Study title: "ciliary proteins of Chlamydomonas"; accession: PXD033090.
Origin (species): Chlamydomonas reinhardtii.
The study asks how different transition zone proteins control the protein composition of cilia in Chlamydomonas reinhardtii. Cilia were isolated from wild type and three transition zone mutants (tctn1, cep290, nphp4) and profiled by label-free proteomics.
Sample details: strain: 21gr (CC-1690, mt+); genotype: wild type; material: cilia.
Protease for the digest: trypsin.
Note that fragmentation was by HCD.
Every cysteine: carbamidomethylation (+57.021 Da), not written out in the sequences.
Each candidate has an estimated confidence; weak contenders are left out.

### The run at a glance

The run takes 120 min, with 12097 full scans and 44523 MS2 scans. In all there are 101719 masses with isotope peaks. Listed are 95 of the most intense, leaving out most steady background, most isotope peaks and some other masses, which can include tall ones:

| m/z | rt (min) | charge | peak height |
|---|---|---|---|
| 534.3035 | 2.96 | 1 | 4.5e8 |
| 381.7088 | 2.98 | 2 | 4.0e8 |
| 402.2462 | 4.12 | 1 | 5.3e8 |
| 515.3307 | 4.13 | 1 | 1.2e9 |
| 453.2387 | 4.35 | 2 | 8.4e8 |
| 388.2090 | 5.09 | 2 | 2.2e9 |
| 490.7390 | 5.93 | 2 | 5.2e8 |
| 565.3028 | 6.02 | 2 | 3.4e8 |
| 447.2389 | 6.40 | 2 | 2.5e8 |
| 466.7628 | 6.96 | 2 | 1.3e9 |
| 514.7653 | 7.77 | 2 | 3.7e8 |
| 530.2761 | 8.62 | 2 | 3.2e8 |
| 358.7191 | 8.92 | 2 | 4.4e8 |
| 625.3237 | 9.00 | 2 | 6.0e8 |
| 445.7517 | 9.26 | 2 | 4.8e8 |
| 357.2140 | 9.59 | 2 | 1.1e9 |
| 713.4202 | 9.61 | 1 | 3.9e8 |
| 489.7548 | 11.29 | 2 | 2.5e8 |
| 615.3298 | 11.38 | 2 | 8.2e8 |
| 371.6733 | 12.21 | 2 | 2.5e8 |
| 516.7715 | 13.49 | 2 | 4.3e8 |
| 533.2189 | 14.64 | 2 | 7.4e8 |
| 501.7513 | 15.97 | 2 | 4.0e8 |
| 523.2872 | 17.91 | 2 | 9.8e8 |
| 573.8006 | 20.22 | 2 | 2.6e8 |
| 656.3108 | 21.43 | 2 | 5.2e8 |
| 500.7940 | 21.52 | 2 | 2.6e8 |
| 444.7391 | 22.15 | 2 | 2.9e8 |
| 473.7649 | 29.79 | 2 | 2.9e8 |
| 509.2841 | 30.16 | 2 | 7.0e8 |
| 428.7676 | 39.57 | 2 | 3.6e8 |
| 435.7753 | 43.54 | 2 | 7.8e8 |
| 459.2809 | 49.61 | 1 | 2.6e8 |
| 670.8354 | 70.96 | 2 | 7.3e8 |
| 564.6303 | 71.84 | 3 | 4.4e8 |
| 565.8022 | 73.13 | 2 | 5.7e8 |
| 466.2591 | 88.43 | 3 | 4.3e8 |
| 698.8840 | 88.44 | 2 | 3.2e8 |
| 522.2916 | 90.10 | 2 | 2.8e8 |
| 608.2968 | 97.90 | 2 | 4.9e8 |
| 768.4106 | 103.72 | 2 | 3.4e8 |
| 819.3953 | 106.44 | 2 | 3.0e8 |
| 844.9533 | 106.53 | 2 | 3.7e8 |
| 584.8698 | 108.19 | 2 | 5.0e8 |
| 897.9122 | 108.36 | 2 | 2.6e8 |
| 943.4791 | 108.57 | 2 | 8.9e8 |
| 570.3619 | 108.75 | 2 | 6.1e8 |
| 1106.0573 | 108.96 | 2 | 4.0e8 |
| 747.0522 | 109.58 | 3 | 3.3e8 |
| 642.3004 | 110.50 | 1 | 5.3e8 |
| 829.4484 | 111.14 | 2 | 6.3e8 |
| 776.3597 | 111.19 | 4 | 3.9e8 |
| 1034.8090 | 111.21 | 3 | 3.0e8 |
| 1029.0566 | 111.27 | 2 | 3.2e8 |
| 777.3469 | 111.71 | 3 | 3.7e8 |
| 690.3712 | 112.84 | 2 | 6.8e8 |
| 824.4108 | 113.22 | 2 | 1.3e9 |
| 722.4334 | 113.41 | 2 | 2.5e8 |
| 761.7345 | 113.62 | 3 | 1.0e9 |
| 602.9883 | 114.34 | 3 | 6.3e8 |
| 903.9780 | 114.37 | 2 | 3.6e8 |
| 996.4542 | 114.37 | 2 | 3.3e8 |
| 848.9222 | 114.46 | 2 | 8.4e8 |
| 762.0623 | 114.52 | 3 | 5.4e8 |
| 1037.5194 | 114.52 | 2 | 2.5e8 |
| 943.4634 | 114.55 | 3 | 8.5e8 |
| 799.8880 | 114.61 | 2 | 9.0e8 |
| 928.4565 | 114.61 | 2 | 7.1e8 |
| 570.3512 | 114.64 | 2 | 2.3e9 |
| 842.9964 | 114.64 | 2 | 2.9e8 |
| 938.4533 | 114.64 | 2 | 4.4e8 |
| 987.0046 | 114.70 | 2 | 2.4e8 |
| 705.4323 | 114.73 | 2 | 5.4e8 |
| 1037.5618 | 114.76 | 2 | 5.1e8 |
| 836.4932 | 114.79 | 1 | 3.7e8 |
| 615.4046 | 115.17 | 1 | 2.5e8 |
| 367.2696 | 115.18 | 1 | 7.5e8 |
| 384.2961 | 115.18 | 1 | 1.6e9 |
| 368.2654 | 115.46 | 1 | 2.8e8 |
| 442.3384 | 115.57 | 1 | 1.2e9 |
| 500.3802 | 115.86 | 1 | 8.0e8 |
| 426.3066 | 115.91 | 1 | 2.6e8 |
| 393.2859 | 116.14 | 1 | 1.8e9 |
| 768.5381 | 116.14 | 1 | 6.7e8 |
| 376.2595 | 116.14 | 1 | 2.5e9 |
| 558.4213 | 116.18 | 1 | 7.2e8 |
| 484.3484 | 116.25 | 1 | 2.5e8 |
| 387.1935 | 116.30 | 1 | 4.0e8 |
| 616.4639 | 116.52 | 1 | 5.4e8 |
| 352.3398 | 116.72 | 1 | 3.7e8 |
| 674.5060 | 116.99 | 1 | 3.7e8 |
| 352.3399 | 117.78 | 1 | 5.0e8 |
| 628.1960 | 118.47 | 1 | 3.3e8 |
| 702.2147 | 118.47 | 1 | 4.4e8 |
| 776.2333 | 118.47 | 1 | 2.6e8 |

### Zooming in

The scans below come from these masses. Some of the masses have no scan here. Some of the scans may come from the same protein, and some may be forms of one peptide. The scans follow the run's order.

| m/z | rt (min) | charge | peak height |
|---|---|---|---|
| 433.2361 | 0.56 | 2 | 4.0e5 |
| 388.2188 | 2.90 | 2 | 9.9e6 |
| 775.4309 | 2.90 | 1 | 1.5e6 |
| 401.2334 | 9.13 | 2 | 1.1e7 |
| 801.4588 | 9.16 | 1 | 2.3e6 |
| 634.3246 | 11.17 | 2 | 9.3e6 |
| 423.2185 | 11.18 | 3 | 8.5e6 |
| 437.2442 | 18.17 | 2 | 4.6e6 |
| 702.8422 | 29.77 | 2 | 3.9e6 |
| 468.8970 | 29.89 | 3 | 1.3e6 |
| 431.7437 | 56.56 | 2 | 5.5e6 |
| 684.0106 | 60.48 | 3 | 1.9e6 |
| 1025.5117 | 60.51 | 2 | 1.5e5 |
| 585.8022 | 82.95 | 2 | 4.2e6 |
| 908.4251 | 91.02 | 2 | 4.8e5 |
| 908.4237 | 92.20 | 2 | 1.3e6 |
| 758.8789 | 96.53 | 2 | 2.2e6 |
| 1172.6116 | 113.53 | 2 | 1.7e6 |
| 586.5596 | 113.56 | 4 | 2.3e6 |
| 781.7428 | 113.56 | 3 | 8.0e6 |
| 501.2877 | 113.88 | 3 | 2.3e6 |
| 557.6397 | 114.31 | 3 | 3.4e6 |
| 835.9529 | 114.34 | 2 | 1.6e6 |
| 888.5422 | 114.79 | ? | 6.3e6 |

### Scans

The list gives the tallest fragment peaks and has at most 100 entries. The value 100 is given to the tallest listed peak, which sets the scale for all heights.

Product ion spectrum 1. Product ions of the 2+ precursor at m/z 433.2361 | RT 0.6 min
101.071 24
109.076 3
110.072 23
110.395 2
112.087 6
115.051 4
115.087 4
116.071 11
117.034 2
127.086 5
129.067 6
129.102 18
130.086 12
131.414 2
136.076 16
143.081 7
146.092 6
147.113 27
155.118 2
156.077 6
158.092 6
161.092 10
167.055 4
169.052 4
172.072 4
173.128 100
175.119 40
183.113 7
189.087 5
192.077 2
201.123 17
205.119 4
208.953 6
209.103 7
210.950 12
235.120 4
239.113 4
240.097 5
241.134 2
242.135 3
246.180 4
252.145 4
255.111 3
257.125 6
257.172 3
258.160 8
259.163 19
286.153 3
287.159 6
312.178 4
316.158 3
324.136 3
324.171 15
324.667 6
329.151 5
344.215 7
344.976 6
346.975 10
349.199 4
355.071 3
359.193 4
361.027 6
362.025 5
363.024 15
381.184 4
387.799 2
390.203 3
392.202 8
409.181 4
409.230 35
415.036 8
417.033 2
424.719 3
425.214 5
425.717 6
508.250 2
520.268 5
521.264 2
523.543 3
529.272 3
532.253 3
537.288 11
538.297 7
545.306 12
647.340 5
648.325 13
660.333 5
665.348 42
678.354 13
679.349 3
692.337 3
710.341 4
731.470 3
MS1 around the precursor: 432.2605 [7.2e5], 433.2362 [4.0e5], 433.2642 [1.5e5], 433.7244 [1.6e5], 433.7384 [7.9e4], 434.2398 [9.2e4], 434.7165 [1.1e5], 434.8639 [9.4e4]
Fragment assignments:
ion	m/z
y1	175.119
y2	312.178
y3	409.230
y4	537.288
y5	665.348
b2	201.123
y1-NH3	158.092
y3-NH3	392.202
y5-NH3	648.325
y5-NH3++	324.667
b2-H2O	183.113
a2	173.128
precursor-NH3++	424.719
Imm-Q	101.071
Imm-H	110.072
Imm-R-NH3	112.087
Best match: TVQQPHR (0.85)
From: Cilia- and flagella-associated protein 251 (CFAP251, A8IRK7)

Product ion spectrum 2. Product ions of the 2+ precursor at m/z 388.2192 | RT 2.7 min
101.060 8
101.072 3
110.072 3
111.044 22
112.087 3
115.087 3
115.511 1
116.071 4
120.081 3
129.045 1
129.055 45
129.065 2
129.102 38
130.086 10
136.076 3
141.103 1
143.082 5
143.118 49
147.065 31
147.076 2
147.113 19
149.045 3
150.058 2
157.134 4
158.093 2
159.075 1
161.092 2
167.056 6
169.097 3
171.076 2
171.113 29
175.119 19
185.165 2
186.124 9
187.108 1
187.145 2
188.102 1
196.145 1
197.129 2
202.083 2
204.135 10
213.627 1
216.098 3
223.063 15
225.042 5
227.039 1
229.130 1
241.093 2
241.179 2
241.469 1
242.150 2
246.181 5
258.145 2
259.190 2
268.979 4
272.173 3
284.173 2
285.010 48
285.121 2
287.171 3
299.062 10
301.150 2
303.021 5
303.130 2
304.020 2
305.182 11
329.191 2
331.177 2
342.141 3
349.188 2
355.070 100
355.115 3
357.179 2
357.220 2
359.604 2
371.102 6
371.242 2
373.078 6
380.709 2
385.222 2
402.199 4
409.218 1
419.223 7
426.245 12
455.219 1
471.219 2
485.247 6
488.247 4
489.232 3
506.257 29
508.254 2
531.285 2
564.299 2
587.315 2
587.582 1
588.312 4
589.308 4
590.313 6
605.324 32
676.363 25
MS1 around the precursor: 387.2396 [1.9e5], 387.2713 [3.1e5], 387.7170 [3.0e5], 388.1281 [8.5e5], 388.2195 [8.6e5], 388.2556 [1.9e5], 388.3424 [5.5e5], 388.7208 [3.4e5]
Fragment assignments:
ion	m/z
y1	147.113
y2	204.135
y3	305.182
y4	419.223
y5	506.257
y6	605.324
y7	676.363
b2	171.113
y1-H2O	129.102
y1-NH3	130.086
y2-H2O	186.124
y2-NH3	187.108
y3-H2O	287.171
y4-NH3	402.199
y5-H2O	488.247
y5-NH3	489.232
y6-H2O	587.315
a2	143.118
AVS internal	258.145
SNT-H2O internal	285.121
VSN internal	301.150
SNT internal	303.130
Best match: VAVSNTGK (0.99)
From: Cilia- and flagella-associated protein 251 (CFAP251, A8IRK7)

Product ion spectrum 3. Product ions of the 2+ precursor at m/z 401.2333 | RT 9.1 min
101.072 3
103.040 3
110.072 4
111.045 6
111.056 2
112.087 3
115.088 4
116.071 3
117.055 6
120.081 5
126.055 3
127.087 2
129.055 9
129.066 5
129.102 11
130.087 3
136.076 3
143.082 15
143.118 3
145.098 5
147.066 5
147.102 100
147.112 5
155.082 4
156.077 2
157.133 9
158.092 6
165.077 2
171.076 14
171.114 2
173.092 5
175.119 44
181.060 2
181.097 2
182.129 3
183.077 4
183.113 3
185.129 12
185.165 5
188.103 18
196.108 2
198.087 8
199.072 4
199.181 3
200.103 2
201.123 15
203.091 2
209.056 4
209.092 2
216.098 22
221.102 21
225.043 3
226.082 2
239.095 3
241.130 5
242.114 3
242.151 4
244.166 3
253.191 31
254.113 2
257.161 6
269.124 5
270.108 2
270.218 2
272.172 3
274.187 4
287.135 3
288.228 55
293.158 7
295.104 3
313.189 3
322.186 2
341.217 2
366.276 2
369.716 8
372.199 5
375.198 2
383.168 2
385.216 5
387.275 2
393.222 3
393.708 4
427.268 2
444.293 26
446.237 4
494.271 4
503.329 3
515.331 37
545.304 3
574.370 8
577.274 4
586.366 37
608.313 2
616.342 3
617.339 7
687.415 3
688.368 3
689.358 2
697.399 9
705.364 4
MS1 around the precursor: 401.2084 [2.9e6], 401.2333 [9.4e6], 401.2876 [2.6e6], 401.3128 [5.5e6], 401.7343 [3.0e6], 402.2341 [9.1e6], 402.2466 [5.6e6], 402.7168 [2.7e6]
Fragment assignments:
ion	m/z
y1	175.119
y2	274.187
y3	387.275
y4	444.293
y5	515.331
y6	586.366
y7	687.415
b2	216.098
b3	287.135
y1-NH3	158.092
y2-NH3	257.161
y4-NH3	427.268
b2-H2O	198.087
b2-NH3	199.072
b3-H2O	269.124
b3-NH3	270.108
a2	188.103
AAG internal	200.103
AGL internal	242.151
AAGL internal	313.189
AGLV internal	341.217
Imm-R-NH3	112.087
Best match: NTAAGLVR (0.99)
From: Cilia- and flagella-associated protein 251 (CFAP251, A8IRK7)

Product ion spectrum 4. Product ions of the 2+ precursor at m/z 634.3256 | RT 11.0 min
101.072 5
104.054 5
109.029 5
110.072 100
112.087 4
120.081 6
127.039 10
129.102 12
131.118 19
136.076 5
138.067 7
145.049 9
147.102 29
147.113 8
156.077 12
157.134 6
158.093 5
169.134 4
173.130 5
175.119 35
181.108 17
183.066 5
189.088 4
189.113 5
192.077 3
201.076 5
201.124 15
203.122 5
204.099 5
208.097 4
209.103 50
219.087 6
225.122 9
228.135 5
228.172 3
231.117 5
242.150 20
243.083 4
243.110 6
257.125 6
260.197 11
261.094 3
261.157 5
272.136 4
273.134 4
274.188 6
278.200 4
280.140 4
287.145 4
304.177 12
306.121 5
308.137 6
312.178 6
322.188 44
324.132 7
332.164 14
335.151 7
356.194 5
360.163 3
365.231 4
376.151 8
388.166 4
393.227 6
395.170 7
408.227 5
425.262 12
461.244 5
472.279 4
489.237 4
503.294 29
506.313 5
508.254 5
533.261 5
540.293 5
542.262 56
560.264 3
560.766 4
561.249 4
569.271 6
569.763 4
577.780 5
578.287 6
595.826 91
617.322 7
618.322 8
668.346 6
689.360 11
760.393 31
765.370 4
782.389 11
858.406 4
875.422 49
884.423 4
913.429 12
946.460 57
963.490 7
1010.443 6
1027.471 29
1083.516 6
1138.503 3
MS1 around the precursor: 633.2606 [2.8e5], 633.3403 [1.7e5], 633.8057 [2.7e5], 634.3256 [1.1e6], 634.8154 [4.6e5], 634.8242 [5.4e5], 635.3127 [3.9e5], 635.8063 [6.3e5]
Fragment assignments:
ion	m/z
y1	175.119
y4	503.294
y5	618.322
y6	689.360
y7	760.393
y8	875.422
y9	946.460
y10	1083.516
y10++	542.262
y11++	577.780
b3	322.188
b4	393.227
b5	508.254
y1-NH3	158.093
y2-NH3	272.136
y10-H2O++	533.261
y11-NH3++	569.271
b3-H2O	304.177
a2	157.134
a4	365.231
AH-CO internal	181.108
AH internal	209.103
LN internal	228.135
AHA internal	280.140
HAD internal	324.132
AHAD internal	395.170
Imm-H	110.072
Imm-R-NH3	112.087
y11++ iso1	578.287
Best match: LAHADAADTLNR (0.99)
From: Cilia- and flagella-associated protein 251 (CFAP251, A8IRK7)
Probable second peptide in the scan: LQNMNQDLHR [z=2] - b2 242.150, y2 312.178, b3 356.194, y3 425.262, y4 540.293, y5 668.346, y6 782.389, y7 913.429, y8 1027.471

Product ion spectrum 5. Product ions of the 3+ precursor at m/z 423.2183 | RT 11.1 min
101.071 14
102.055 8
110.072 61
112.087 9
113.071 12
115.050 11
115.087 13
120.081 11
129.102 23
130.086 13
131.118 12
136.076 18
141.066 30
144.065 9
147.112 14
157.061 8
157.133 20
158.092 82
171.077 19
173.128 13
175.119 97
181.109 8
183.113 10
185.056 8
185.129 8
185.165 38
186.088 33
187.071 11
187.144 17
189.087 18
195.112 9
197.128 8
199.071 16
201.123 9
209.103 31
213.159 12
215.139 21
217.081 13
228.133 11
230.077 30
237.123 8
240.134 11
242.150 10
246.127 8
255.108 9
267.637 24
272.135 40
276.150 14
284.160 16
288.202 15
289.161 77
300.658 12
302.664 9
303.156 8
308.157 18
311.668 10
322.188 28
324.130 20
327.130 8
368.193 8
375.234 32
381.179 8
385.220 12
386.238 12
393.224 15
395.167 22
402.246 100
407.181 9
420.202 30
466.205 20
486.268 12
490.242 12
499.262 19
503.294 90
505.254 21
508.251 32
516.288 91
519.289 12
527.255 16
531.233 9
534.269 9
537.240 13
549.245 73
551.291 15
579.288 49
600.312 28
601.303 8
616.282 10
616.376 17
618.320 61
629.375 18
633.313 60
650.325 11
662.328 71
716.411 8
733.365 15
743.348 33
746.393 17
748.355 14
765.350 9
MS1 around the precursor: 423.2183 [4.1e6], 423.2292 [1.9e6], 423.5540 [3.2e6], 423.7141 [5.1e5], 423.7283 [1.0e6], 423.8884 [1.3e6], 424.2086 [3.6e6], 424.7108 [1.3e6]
Same neutral mass as scan 4, in a different charge state and at about the same time. Shared peaks include scan 4's b3, b4, b5, y1, y4 and y5.
Fragment assignments:
ion	m/z
y1	175.119
y2	289.161
y3	402.246
y4	503.294
y5	618.320
b2	185.129
b3	322.188
b4	393.224
b5	508.251
b6	579.288
b7	650.325
b8	765.350
b10++	490.242
y1-NH3	158.092
y2-NH3	272.135
y3-NH3	385.220
y4-NH3	486.268
y5-H2O	600.312
y5-H2O++	300.658
a2	157.133
a6	551.291
HAD internal	324.130
AHAD internal	395.167
Imm-H	110.072
Imm-R-NH3	112.087
Best match: LAHADAADTLNR (0.99)
From: Cilia- and flagella-associated protein 251 (CFAP251, A8IRK7)

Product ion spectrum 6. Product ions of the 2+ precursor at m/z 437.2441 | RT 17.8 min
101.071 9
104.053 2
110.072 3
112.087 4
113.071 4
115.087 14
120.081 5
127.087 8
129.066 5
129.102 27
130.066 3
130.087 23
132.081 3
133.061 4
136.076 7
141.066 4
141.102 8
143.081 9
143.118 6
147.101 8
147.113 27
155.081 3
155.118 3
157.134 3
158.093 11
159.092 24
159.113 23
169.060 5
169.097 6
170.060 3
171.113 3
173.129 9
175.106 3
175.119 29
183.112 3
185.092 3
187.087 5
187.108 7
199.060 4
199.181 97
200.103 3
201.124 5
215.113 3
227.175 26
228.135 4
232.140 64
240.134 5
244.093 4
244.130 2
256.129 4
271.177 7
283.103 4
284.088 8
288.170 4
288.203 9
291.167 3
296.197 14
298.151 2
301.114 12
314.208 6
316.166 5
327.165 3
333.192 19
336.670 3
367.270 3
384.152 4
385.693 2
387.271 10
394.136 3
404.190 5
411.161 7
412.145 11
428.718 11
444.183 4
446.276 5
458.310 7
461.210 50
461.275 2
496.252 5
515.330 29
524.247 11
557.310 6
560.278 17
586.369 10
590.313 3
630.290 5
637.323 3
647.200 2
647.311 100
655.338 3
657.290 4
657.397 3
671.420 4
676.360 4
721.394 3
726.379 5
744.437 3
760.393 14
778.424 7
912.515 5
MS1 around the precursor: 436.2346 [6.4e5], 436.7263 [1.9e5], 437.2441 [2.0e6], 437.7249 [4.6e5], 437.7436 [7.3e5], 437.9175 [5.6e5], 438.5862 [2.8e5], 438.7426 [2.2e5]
Fragment assignments:
ion	m/z
y1	175.119
y2	232.140
y4	404.190
y5	461.210
y6	560.278
y7	647.311
y8	760.393
b2	227.175
b3	314.208
y1-NH3	158.093
y2-NH3	215.113
y5-NH3	444.183
y7-NH3	630.290
b3-H2O	296.197
a2	199.181
SV-CO internal	159.113
SV-H2O internal	169.097
LS-CO internal	173.129
LS-H2O internal	183.112
SV internal	187.108
LS internal	201.124
SVG internal	244.130
Imm-R-NH3	112.087
Best match: LLSVGGDGR (0.99)
From: Cilia- and flagella-associated protein 251 (CFAP251, A8IRK7)
Probable second peptide in the scan: AAEKPASAAGAVLR [z=3] - b2 143.081, y2 288.203, y3 387.271, y4 458.310, y5 515.330, y6 586.369, b7 655.338, b8 726.379, y8 744.437

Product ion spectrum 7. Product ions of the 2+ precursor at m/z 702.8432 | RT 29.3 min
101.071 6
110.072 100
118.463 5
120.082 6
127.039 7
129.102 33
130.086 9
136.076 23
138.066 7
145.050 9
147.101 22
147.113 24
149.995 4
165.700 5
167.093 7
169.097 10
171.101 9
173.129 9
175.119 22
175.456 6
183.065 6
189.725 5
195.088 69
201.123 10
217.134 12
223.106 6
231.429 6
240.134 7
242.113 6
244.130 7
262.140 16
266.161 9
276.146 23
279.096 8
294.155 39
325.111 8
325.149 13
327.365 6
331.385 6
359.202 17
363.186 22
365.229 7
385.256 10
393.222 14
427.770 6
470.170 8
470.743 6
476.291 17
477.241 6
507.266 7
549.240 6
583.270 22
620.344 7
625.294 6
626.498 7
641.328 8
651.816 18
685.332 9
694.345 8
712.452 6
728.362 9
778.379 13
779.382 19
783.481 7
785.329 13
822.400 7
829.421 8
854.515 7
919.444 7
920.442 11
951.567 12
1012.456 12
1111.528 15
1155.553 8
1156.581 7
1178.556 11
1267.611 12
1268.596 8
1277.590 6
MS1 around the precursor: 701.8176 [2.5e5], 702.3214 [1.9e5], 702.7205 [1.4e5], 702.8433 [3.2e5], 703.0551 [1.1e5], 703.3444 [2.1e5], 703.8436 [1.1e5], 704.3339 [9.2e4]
Fragment assignments:
ion	m/z
y1	147.113
y2	262.140
y3	363.186
y5	583.270
y7	785.329
y9	1012.456
y10	1111.528
y12	1267.611
b2	195.088
b3	294.155
b4	393.222
b5	507.266
b6	620.344
b8	822.400
y1-H2O	129.102
y1-NH3	130.086
y2-H2O	244.130
b3-H2O	276.146
a2	167.093
a3	266.161
a4	365.229
LS-CO internal	173.129
LS internal	201.123
Imm-H	110.072
Imm-Y	136.076
Best match: HGVVNLSDGYTDK (0.99)
From: Cilia- and flagella-associated protein 251 (CFAP251, A8IRK7)

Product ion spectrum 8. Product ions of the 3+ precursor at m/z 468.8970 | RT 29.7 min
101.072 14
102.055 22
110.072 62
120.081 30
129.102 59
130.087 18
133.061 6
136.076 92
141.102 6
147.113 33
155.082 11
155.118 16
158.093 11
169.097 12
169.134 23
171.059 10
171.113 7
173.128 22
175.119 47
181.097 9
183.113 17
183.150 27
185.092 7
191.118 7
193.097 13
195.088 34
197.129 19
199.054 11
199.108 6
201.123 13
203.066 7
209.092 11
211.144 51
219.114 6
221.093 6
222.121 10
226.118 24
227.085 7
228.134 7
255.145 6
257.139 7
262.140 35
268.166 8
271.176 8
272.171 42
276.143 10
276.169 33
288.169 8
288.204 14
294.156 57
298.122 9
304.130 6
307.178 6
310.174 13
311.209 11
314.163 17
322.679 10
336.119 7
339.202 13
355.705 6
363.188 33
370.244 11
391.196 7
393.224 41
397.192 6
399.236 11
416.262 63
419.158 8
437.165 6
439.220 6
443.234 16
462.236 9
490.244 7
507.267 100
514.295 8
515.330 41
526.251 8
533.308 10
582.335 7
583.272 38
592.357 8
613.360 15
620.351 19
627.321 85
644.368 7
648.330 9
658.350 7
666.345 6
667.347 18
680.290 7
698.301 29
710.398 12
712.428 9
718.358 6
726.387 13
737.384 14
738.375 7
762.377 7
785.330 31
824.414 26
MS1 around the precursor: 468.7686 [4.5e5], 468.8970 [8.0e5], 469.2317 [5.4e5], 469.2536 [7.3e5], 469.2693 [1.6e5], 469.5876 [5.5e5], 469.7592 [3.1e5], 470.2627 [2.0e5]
Same neutral mass as scan 7, in a different charge state and at about the same time. The peaks in common include that scan's b4, b5, b6, y1, y2, y3, y5 and y7.
Fragment assignments:
ion	m/z
y1	147.113
y2	262.140
y3	363.188
y4	526.251
y5	583.272
y6	698.301
y7	785.330
b2	195.088
b3	294.156
b4	393.224
b5	507.267
b6	620.351
y1-H2O	129.102
y1-NH3	130.087
y6-H2O	680.290
b3-H2O	276.143
b5-NH3	490.244
a6	592.357
DGY internal	336.119
DGYT internal	437.165
Imm-H	110.072
Imm-Y	136.076
Best match: HGVVNLSDGYTDK (0.99)
From: Cilia- and flagella-associated protein 251 (CFAP251, A8IRK7)
Probable second peptide in the scan: KVAAYDNEVQLR [z=3] - y1 175.119, y2 288.204, b4 370.244, y3 416.262, y4 515.330, b5 533.308, y5 644.368, b6 648.330, b7 762.377

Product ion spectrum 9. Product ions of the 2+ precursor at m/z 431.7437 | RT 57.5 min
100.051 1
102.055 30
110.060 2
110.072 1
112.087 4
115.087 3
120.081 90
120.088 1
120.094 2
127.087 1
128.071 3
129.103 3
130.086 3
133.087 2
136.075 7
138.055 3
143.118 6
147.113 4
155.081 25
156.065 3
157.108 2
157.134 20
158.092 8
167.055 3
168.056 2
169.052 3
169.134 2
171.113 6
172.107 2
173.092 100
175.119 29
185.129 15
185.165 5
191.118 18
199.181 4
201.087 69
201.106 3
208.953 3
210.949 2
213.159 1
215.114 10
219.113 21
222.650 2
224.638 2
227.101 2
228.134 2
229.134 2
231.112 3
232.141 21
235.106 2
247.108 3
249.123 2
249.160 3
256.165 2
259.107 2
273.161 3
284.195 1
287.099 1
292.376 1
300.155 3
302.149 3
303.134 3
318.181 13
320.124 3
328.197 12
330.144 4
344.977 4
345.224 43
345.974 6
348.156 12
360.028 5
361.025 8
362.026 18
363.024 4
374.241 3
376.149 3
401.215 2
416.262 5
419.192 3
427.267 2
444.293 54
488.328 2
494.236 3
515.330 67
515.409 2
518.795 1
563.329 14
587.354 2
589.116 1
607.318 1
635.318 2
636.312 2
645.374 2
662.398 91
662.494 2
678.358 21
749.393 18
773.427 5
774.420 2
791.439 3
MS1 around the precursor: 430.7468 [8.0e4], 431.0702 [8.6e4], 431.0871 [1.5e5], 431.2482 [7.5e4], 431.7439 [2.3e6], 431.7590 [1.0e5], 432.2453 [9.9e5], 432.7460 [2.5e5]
Fragment assignments:
ion	m/z
y1	175.119
y2	232.141
y3	345.224
y4	444.293
y4++	222.650
y5	515.330
y6	662.398
y7	791.439
b2	201.087
b3	348.156
b4	419.192
y1-H2O	157.108
y1-NH3	158.092
y2-NH3	215.114
y3-NH3	328.197
y4-NH3	427.267
y6-NH3	645.374
y7-H2O	773.427
y7-NH3	774.420
b3-H2O	330.144
a2	173.092
AV-CO internal	143.118
AV internal	171.113
VL-CO internal	185.165
FA-CO internal	191.118
VL internal	213.159
FA internal	219.113
AVL internal	284.195
FAV internal	318.181
Imm-E	102.055
Imm-R-NH3	112.087
Imm-F	120.081
Best match: AEFAVLGR (0.99)
From: Cilia- and flagella-associated protein 251 (CFAP251, A8IRK7)

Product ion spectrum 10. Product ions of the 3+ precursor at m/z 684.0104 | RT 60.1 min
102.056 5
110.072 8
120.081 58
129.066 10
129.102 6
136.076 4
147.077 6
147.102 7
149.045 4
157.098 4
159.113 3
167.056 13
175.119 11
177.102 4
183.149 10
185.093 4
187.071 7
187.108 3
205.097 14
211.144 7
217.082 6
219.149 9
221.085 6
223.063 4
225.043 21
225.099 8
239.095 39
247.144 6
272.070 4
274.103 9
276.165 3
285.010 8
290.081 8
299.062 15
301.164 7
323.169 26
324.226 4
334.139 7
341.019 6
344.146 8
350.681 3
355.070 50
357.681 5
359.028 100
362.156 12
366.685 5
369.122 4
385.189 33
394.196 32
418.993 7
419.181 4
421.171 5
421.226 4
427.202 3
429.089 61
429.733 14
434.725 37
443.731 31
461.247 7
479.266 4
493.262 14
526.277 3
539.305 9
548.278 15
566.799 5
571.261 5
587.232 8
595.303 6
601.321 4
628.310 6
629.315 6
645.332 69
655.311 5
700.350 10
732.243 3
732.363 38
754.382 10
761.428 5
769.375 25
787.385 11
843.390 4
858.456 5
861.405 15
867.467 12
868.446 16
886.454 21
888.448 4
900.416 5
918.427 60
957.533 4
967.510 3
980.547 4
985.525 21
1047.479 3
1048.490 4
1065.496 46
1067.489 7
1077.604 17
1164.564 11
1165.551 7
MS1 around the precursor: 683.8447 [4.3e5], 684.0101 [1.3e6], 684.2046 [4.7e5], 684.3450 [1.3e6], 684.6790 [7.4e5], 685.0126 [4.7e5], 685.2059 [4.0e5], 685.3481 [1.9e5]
Fragment assignments:
ion	m/z
y1	175.119
y2	276.165
y4	461.247
y5	548.278
y6	645.332
y6++	323.169
y7	732.363
y7++	366.685
y8	861.405
y9	918.427
y10	1065.496
y11	1164.564
b2	225.099
b3	362.156
b4	419.181
b6	629.315
b7	700.350
b7++	350.681
b8	787.385
b8++	394.196
b9	886.454
b9++	443.731
b10	985.525
b10++	493.262
b11++	566.799
b12++	595.303
y6-NH3	628.310
y7-H2O++	357.681
y8-H2O	843.390
y9-H2O	900.416
y10-H2O	1047.479
b3-H2O	344.146
b8-H2O	769.375
b8-H2O++	385.189
b9-H2O	868.446
b9-H2O++	434.725
b10-H2O	967.510
a6	601.321
a9	858.456
a10	957.533
SP-CO internal	157.098
SV-CO internal	159.113
FG-CO internal	177.102
PI-CO internal	183.149
SP internal	185.093
GE internal	187.071
SV internal	187.108
FG internal	205.097
PI internal	211.144
ES internal	217.082
VF-CO internal	219.149
VF internal	247.144
GES internal	274.103
FGE internal	334.139
FGES internal	421.171
Imm-E	102.056
Imm-H	110.072
Imm-F	120.081
y10-H2O iso1	1048.490
Best match: SHHGPIASVVFGESPSGQTR (0.99)
From: Cilia- and flagella-associated protein 251 (CFAP251, A8IRK7)

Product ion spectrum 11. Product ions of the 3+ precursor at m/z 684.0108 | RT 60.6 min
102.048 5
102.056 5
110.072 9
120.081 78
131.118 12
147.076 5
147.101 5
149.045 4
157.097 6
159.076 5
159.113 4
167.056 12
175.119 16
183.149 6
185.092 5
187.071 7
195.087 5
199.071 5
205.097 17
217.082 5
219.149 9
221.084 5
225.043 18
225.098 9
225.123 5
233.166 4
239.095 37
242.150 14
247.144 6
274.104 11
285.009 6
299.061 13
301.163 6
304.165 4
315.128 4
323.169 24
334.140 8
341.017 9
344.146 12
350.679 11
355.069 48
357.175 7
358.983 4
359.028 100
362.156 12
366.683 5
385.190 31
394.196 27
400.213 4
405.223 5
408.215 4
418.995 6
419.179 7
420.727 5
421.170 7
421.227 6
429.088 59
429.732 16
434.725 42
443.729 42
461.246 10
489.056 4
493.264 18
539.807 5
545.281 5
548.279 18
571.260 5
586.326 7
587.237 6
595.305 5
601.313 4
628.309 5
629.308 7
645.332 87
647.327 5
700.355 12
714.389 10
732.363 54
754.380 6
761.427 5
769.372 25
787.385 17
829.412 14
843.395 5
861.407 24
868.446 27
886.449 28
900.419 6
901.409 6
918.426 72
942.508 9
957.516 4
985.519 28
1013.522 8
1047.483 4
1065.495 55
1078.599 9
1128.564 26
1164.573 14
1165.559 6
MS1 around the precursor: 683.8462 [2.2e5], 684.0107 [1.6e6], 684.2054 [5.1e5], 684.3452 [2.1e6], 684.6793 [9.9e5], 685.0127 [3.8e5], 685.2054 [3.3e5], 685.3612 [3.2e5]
The same precursor as scan 10. Recurring here: scan 10's y6, y6++, y7, y7++, y8, y9, y10 and y11.
Fragment assignments:
ion	m/z
y1	175.119
y4	461.246
y5	548.279
y6	645.332
y6++	323.169
y7	732.363
y7++	366.683
y8	861.407
y9	918.426
y10	1065.495
y11	1164.573
b2	225.098
b3	362.156
b4	419.179
b7	700.355
b7++	350.679
b8	787.385
b8++	394.196
b9	886.449
b9++	443.729
b10	985.519
b10++	493.264
b12++	595.305
y6-NH3	628.309
y8-H2O	843.395
y9-H2O	900.419
y9-NH3	901.409
y10-H2O	1047.483
b3-H2O	344.146
b8-H2O	769.372
b8-H2O++	385.190
b9-H2O	868.446
b9-H2O++	434.725
SP-CO internal	157.097
AS internal	159.076
SP internal	185.092
GE internal	187.071
HG internal	195.087
ES-H2O internal	199.071
FG internal	205.097
ES internal	217.082
VF-CO internal	219.149
VF internal	247.144
GES internal	274.104
VFG internal	304.165
FGE internal	334.140
HGPI internal	405.223
FGES internal	421.170
Imm-E	102.056
Imm-H	110.072
Imm-F	120.081
Best match: SHHGPIASVVFGESPSGQTR (0.99)
From: Cilia- and flagella-associated protein 251 (CFAP251, A8IRK7)

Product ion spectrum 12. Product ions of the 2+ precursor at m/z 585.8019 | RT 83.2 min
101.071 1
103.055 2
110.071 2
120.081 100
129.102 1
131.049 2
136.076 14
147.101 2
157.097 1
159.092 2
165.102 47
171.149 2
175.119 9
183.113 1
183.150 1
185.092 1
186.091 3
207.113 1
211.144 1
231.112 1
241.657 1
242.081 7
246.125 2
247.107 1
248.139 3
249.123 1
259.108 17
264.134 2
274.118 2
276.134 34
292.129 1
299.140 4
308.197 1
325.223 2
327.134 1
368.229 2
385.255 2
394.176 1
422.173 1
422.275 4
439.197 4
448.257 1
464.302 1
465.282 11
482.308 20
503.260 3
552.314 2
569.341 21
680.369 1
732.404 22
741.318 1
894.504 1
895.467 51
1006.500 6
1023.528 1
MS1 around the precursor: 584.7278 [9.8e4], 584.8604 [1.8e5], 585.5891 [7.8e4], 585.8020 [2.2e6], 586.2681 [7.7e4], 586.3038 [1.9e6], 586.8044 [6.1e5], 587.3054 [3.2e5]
Fragment assignments:
ion	m/z
y1	175.119
y3	385.255
y4	482.308
y4++	241.657
y5	569.341
y6	732.404
y7	895.467
y8	1023.528
b2	276.134
b3	439.197
y3-NH3	368.229
y4-NH3	465.282
y5-NH3	552.314
y8-NH3	1006.500
y8-H2O++	503.260
b2-NH3	259.108
b3-NH3	422.173
a2	248.139
SP-CO internal	157.097
PL-CO internal	183.150
SP internal	185.092
PL internal	211.144
QY-CO internal	264.134
QY internal	292.129
YY-CO internal	299.140
PPL internal	308.197
YY internal	327.134
Imm-Q	101.071
Imm-F	120.081
Imm-Y	136.076
Best match: FQYYSPPLR (0.99)
From: Cilia- and flagella-associated protein 251 (CFAP251, A8IRK7)

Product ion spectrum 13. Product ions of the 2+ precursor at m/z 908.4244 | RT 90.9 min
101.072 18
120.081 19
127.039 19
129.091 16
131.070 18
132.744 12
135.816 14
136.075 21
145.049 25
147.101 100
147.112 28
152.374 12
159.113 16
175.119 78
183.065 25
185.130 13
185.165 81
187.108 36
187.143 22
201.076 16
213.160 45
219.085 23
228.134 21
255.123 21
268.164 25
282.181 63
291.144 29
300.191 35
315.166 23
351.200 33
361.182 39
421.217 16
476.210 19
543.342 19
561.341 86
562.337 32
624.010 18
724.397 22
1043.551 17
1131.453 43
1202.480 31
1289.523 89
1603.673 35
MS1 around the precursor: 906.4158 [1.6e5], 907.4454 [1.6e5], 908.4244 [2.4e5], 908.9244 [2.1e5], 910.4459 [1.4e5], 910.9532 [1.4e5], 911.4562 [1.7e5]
Fragment assignments:
ion	m/z
y1	175.119
y3	361.182
y4	476.210
y9	1131.453
y10	1202.480
y11	1289.523
y14	1603.673
b2	213.160
b3	300.191
b3-H2O	282.181
a2	185.165
VS-CO internal	159.113
VS internal	187.108
VQ internal	228.134
SVQ internal	315.166
Imm-Q	101.072
Imm-F	120.081
Imm-Y	136.075
Best match: IVSVQSASFEEYDADR (0.99)
From: Cilia- and flagella-associated protein 251 (CFAP251, A8IRK7)

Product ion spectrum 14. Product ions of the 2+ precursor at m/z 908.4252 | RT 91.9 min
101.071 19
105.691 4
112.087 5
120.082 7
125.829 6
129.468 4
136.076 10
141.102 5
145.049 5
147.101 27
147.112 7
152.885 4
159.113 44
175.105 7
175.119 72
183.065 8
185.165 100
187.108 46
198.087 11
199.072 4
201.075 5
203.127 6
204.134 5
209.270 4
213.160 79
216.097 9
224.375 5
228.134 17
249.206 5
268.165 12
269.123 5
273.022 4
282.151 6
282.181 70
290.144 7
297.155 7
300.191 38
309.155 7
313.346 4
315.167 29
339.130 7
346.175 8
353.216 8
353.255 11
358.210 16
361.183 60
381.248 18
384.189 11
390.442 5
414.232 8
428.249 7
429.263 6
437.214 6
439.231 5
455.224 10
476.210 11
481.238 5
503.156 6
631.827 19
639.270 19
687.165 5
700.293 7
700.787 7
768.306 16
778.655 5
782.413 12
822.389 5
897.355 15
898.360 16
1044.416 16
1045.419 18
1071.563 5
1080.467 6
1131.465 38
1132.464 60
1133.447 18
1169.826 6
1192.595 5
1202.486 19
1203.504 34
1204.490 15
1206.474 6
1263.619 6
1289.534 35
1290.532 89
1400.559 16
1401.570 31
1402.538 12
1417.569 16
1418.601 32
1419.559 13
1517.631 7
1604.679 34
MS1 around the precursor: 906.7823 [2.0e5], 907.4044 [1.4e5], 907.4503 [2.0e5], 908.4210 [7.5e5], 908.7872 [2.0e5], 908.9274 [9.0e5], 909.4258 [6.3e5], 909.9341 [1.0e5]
The same precursor as scan 13. Shared peaks include that scan's b2, b3, y1, y3, y4, y9, y10 and y11.
Fragment assignments:
ion	m/z
y1	175.119
y2	290.144
y3	361.183
y4	476.210
y5	639.270
y6	768.306
y7	897.355
y8	1044.416
y9	1131.465
y10	1202.486
y11	1289.534
y12	1417.569
b2	213.160
b3	300.191
y12-NH3	1400.559
y12-H2O++	700.293
y12-NH3++	700.787
b3-H2O	282.181
b4-H2O	381.248
a2	185.165
VS-CO internal	159.113
VS internal	187.108
QS-H2O internal	198.087
QS internal	216.097
VQ internal	228.134
SVQ-H2O internal	297.155
SVQ internal	315.167
VSVQ internal	414.232
Imm-Q	101.071
Imm-R-NH3	112.087
Imm-F	120.082
Imm-Y	136.076
y7 iso1	898.360
y8 iso1	1045.419
Best match: IVSVQSASFEEYDADR (0.99)
From: Cilia- and flagella-associated protein 251 (CFAP251, A8IRK7)

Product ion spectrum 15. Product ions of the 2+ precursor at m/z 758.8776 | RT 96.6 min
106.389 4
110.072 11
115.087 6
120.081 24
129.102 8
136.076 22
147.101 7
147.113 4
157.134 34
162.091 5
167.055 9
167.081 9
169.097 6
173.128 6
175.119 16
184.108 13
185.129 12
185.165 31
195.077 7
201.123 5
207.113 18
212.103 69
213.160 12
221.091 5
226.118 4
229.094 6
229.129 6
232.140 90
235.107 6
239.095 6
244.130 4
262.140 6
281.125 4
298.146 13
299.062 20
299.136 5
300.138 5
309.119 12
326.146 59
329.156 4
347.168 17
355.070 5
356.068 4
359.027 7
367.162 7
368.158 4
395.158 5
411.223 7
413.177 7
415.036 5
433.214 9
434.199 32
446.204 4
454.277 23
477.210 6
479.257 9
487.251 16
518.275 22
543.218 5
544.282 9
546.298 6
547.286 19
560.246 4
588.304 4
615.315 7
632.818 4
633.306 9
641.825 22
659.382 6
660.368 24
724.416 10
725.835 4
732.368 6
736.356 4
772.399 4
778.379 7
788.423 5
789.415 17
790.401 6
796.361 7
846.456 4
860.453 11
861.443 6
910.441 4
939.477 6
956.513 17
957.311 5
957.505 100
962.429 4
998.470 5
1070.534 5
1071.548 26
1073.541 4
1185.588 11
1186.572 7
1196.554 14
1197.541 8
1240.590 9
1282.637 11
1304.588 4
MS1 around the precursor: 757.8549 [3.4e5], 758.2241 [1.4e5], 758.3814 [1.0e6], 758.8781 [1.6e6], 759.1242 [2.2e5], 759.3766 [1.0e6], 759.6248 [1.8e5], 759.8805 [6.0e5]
Fragment assignments:
ion	m/z
y1	175.119
y2	232.140
y3	347.168
y4	434.199
y5	547.286
y6	660.368
y7	789.415
y8	860.453
y9	957.505
y9++	479.257
y10	1071.548
y11	1185.588
y12	1282.637
y12++	641.825
b2	235.107
b4	446.204
b5	560.246
y3-H2O	329.156
y12-H2O++	632.818
y12-NH3++	633.306
b5-NH3	543.218
a2	207.113
SPN-H2O internal	281.125
SPN internal	299.136
PNN internal	326.146
PAEL internal	411.223
SPNN internal	413.177
Imm-F	120.081
Best match: FSPNNPAELISN[Deamidated]GR (0.99)
From: Cilia- and flagella-associated protein 251 (CFAP251, A8IRK7)

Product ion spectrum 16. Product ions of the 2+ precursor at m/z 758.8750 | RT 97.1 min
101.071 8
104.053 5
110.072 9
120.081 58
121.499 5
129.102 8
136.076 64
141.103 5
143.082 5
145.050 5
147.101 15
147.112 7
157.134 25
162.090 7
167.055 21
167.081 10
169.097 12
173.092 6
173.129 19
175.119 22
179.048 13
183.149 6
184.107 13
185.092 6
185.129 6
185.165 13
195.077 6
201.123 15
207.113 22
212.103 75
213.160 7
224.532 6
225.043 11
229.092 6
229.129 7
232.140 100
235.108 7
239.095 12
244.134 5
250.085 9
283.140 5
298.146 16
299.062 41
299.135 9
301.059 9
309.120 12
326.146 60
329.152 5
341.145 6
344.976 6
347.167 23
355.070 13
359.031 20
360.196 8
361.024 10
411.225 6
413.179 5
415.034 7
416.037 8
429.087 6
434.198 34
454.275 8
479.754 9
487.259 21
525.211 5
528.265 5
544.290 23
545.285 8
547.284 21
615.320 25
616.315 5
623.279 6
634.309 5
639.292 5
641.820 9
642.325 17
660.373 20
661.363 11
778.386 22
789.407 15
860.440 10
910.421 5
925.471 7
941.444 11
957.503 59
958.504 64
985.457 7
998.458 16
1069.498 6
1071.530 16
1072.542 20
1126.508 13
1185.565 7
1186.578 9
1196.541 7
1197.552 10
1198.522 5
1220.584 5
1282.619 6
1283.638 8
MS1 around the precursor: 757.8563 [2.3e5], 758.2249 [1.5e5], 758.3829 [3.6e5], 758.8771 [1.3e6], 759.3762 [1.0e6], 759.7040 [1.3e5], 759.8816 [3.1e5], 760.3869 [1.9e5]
The same precursor as scan 15. The peaks in common include that scan's y6, y7, y8, y9, y10, y11, y12 and y12++.
Fragment assignments:
ion	m/z
y1	175.119
y2	232.140
y3	347.167
y4	434.198
y5	547.284
y6	660.373
y7	789.407
y8	860.440
y9	957.503
y10	1071.530
y11	1185.565
y12	1282.619
y12++	641.820
b2	235.108
b6-H2O	639.292
a2	207.113
NPA internal	283.140
SPN internal	299.135
PNN internal	326.146
PAEL internal	411.225
SPNN internal	413.179
PNNPAE internal	623.279
Imm-F	120.081
y9 iso1	958.504
y10 iso1	1072.542
y11 iso1	1186.578
Best match: FSPNNPAELISN[Deamidated]GR (0.99)
From: Cilia- and flagella-associated protein 251 (CFAP251, A8IRK7)

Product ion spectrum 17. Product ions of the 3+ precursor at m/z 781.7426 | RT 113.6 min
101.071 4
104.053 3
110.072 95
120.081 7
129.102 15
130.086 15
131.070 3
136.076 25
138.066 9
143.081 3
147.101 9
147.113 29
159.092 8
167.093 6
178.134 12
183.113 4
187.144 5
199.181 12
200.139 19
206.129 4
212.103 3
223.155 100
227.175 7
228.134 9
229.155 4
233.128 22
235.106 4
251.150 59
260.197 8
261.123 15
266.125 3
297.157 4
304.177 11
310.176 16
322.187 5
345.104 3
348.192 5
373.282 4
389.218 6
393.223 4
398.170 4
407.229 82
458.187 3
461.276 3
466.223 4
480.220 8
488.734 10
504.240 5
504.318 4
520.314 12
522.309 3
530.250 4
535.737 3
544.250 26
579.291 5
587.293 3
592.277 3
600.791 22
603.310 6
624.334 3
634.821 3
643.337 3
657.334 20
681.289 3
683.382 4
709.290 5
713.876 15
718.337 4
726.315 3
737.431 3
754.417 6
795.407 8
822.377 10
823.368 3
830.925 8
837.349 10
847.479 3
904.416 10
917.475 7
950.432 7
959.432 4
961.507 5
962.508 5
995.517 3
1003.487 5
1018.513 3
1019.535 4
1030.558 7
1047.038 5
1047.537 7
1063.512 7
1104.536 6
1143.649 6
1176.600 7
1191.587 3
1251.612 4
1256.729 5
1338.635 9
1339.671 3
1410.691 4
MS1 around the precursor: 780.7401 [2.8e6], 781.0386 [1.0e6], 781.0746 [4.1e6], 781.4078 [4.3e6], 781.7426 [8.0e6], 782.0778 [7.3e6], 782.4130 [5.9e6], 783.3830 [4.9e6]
Fragment assignments:
ion	m/z
y1	147.113
y2	310.176
y3	407.229
y4	520.314
y5	683.382
y6	754.417
y7	917.475
y8	1030.558
y9	1143.649
y10	1256.729
y18++	1047.038
b2	251.150
b3	322.187
b4	393.223
b6	579.291
b8	822.377
b9	959.432
b9++	480.220
b10++	544.250
b11++	600.791
b12++	657.334
b13++	713.876
b14++	795.407
b15++	830.925
y1-H2O	129.102
y1-NH3	130.086
y3-H2O	389.218
b3-H2O	304.177
b10-NH3++	535.737
b11-NH3++	592.277
a2	223.155
AA internal	143.081
LL-CO internal	199.181
LL internal	227.175
PY-CO internal	233.128
YA internal	235.106
PY internal	261.123
HQ internal	266.125
LYA internal	348.192
YAY internal	398.170
LLYA internal	461.276
Imm-Q	101.071
Imm-H	110.072
Imm-Y	136.076
y18++ iso1	1047.537
Best match: HIAAADENHQLLLYAYLPYK (0.99)
From: Cilia- and flagella-associated protein 251 (CFAP251, A8IRK7)

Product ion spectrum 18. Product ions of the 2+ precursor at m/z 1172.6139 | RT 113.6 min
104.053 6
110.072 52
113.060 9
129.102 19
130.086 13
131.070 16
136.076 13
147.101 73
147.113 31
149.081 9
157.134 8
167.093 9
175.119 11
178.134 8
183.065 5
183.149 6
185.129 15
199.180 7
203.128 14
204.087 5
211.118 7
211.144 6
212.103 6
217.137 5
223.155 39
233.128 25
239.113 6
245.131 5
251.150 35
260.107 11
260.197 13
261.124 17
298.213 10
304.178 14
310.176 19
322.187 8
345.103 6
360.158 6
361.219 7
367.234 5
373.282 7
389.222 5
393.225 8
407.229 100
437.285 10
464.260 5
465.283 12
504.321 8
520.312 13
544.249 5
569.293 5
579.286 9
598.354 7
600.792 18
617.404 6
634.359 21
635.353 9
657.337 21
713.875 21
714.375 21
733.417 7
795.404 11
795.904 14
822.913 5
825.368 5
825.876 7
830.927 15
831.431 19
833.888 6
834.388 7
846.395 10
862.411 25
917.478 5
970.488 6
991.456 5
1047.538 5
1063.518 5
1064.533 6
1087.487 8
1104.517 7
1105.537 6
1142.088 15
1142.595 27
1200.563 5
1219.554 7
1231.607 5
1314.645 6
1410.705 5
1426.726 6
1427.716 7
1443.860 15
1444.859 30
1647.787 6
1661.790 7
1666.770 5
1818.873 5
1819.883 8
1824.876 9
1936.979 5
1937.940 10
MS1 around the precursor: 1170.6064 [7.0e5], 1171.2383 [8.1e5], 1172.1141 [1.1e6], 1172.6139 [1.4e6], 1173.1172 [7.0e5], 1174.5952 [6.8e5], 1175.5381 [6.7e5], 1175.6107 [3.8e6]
Fragment assignments:
ion	m/z
y1	147.113
y2	310.176
y3	407.229
y4	520.312
y7	917.478
b2	251.150
b3	322.187
b4	393.225
b5	464.260
b6	579.286
b10	1087.487
b10++	544.249
b11	1200.563
b11++	600.792
b12++	657.337
b13++	713.875
b14++	795.404
b15++	830.927
b17	1936.979
y1-H2O	129.102
y1-NH3	130.086
b3-H2O	304.178
a2	223.155
Imm-H	110.072
Imm-Y	136.076
b13++ iso1	714.375
b14++ iso1	795.904
b15++ iso1	831.431
Best match: HIAAADENHQLLLYAYLPYK at M+1 (0.99)
From: Cilia- and flagella-associated protein 251 (CFAP251, A8IRK7)

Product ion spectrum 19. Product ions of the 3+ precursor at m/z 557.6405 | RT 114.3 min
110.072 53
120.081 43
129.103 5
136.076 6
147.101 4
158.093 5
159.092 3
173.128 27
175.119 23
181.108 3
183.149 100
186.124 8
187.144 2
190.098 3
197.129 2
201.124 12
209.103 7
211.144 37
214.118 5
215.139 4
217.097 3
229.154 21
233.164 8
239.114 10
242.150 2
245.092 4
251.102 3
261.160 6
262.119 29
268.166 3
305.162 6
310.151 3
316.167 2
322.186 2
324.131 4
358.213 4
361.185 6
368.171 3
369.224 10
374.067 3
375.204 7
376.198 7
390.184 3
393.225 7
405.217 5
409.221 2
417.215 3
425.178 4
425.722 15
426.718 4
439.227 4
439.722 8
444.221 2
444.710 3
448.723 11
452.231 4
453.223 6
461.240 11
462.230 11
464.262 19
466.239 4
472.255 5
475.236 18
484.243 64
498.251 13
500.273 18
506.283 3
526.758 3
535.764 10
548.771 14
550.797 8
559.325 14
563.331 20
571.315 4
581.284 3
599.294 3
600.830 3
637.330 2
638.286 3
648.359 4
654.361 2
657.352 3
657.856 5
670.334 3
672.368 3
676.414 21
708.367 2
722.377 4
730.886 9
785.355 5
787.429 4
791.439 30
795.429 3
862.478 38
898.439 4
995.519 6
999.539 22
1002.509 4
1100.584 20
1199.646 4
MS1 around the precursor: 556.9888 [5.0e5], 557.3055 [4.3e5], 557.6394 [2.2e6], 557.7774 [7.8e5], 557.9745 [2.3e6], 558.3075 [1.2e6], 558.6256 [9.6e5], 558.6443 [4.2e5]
Fragment assignments:
ion	m/z
y1	175.119
y2	322.186
y3	393.225
y4	464.262
y5	563.331
y6	676.414
y7	791.439
y8	862.478
y9	999.539
y9++	500.273
y10	1100.584
y10++	550.797
y11	1199.646
y12++	657.352
y13++	730.886
y14++	787.429
b2	211.144
b3	358.213
b4	472.255
b6	672.368
b7++	405.217
b9++	498.251
y1-NH3	158.093
y2-NH3	305.162
y3-NH3	376.198
y13-NH3++	722.377
b6-H2O	654.361
a2	183.149
VT-CO internal	173.128
HA-CO internal	181.108
NV-CO internal	186.124
VT internal	201.124
HA internal	209.103
NV internal	214.118
LF-CO internal	233.164
TH internal	239.114
VAA internal	242.150
LF internal	261.160
FN internal	262.119
THA internal	310.151
HAD internal	324.131
FNV internal	361.185
LFN internal	375.204
VTHA internal	409.221
THAD internal	425.178
Imm-H	110.072
Imm-F	120.081
Best match: PLFNVTHADIVAAFR (0.99)
From: Cilia- and flagella-associated protein 251 (CFAP251, A8IRK7)

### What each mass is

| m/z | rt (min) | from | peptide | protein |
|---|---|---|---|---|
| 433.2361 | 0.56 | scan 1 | TVQQPHR | CFAP251 |
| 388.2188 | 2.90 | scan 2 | VAVSNTGK | CFAP251 |
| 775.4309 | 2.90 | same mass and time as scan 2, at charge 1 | VAVSNTGK | CFAP251 |
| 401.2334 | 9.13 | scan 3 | NTAAGLVR | CFAP251 |
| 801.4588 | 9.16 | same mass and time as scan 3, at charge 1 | NTAAGLVR | CFAP251 |
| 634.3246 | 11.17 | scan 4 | LAHADAADTLNR | CFAP251 |
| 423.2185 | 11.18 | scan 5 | LAHADAADTLNR | CFAP251 |
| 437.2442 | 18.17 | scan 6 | LLSVGGDGR | CFAP251 |
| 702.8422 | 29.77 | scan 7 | HGVVNLSDGYTDK | CFAP251 |
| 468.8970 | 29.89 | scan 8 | HGVVNLSDGYTDK | CFAP251 |
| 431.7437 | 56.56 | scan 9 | AEFAVLGR | CFAP251 |
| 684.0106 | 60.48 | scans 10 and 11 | SHHGPIASVVFGESPSGQTR | CFAP251 |
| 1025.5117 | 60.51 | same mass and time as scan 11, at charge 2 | SHHGPIASVVFGESPSGQTR | CFAP251 |
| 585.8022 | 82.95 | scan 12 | FQYYSPPLR | CFAP251 |
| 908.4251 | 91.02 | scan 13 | IVSVQSASFEEYDADR | CFAP251 |
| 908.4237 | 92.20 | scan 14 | IVSVQSASFEEYDADR | CFAP251 |
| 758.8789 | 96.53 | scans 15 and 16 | FSPNNPAELISN[Deamidated]GR | CFAP251 |
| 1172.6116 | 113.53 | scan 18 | HIAAADENHQLLLYAYLPYK at M+1 | CFAP251 |
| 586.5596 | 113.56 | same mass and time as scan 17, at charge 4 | HIAAADENHQLLLYAYLPYK | CFAP251 |
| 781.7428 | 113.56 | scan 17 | HIAAADENHQLLLYAYLPYK | CFAP251 |
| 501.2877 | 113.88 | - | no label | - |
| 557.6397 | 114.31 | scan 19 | PLFNVTHADIVAAFR | CFAP251 |
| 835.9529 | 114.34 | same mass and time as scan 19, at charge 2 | PLFNVTHADIVAAFR | CFAP251 |
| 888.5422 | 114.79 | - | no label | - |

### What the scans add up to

- Scans 1, 2, 3, 4, 5, 6, 7, 8, 9, 10, 11, 12, 13, 14, 15, 16, 17, 18 and 19: 13 peptides of Cilia- and flagella-associated protein 251 (CFAP251, A8IRK7). These scans cover residues 22-34, 99-105, 176-189, 204-212, 329-340, 355-370, 394-401, 463-498, 511-539 and 721-735 of its 815 residues.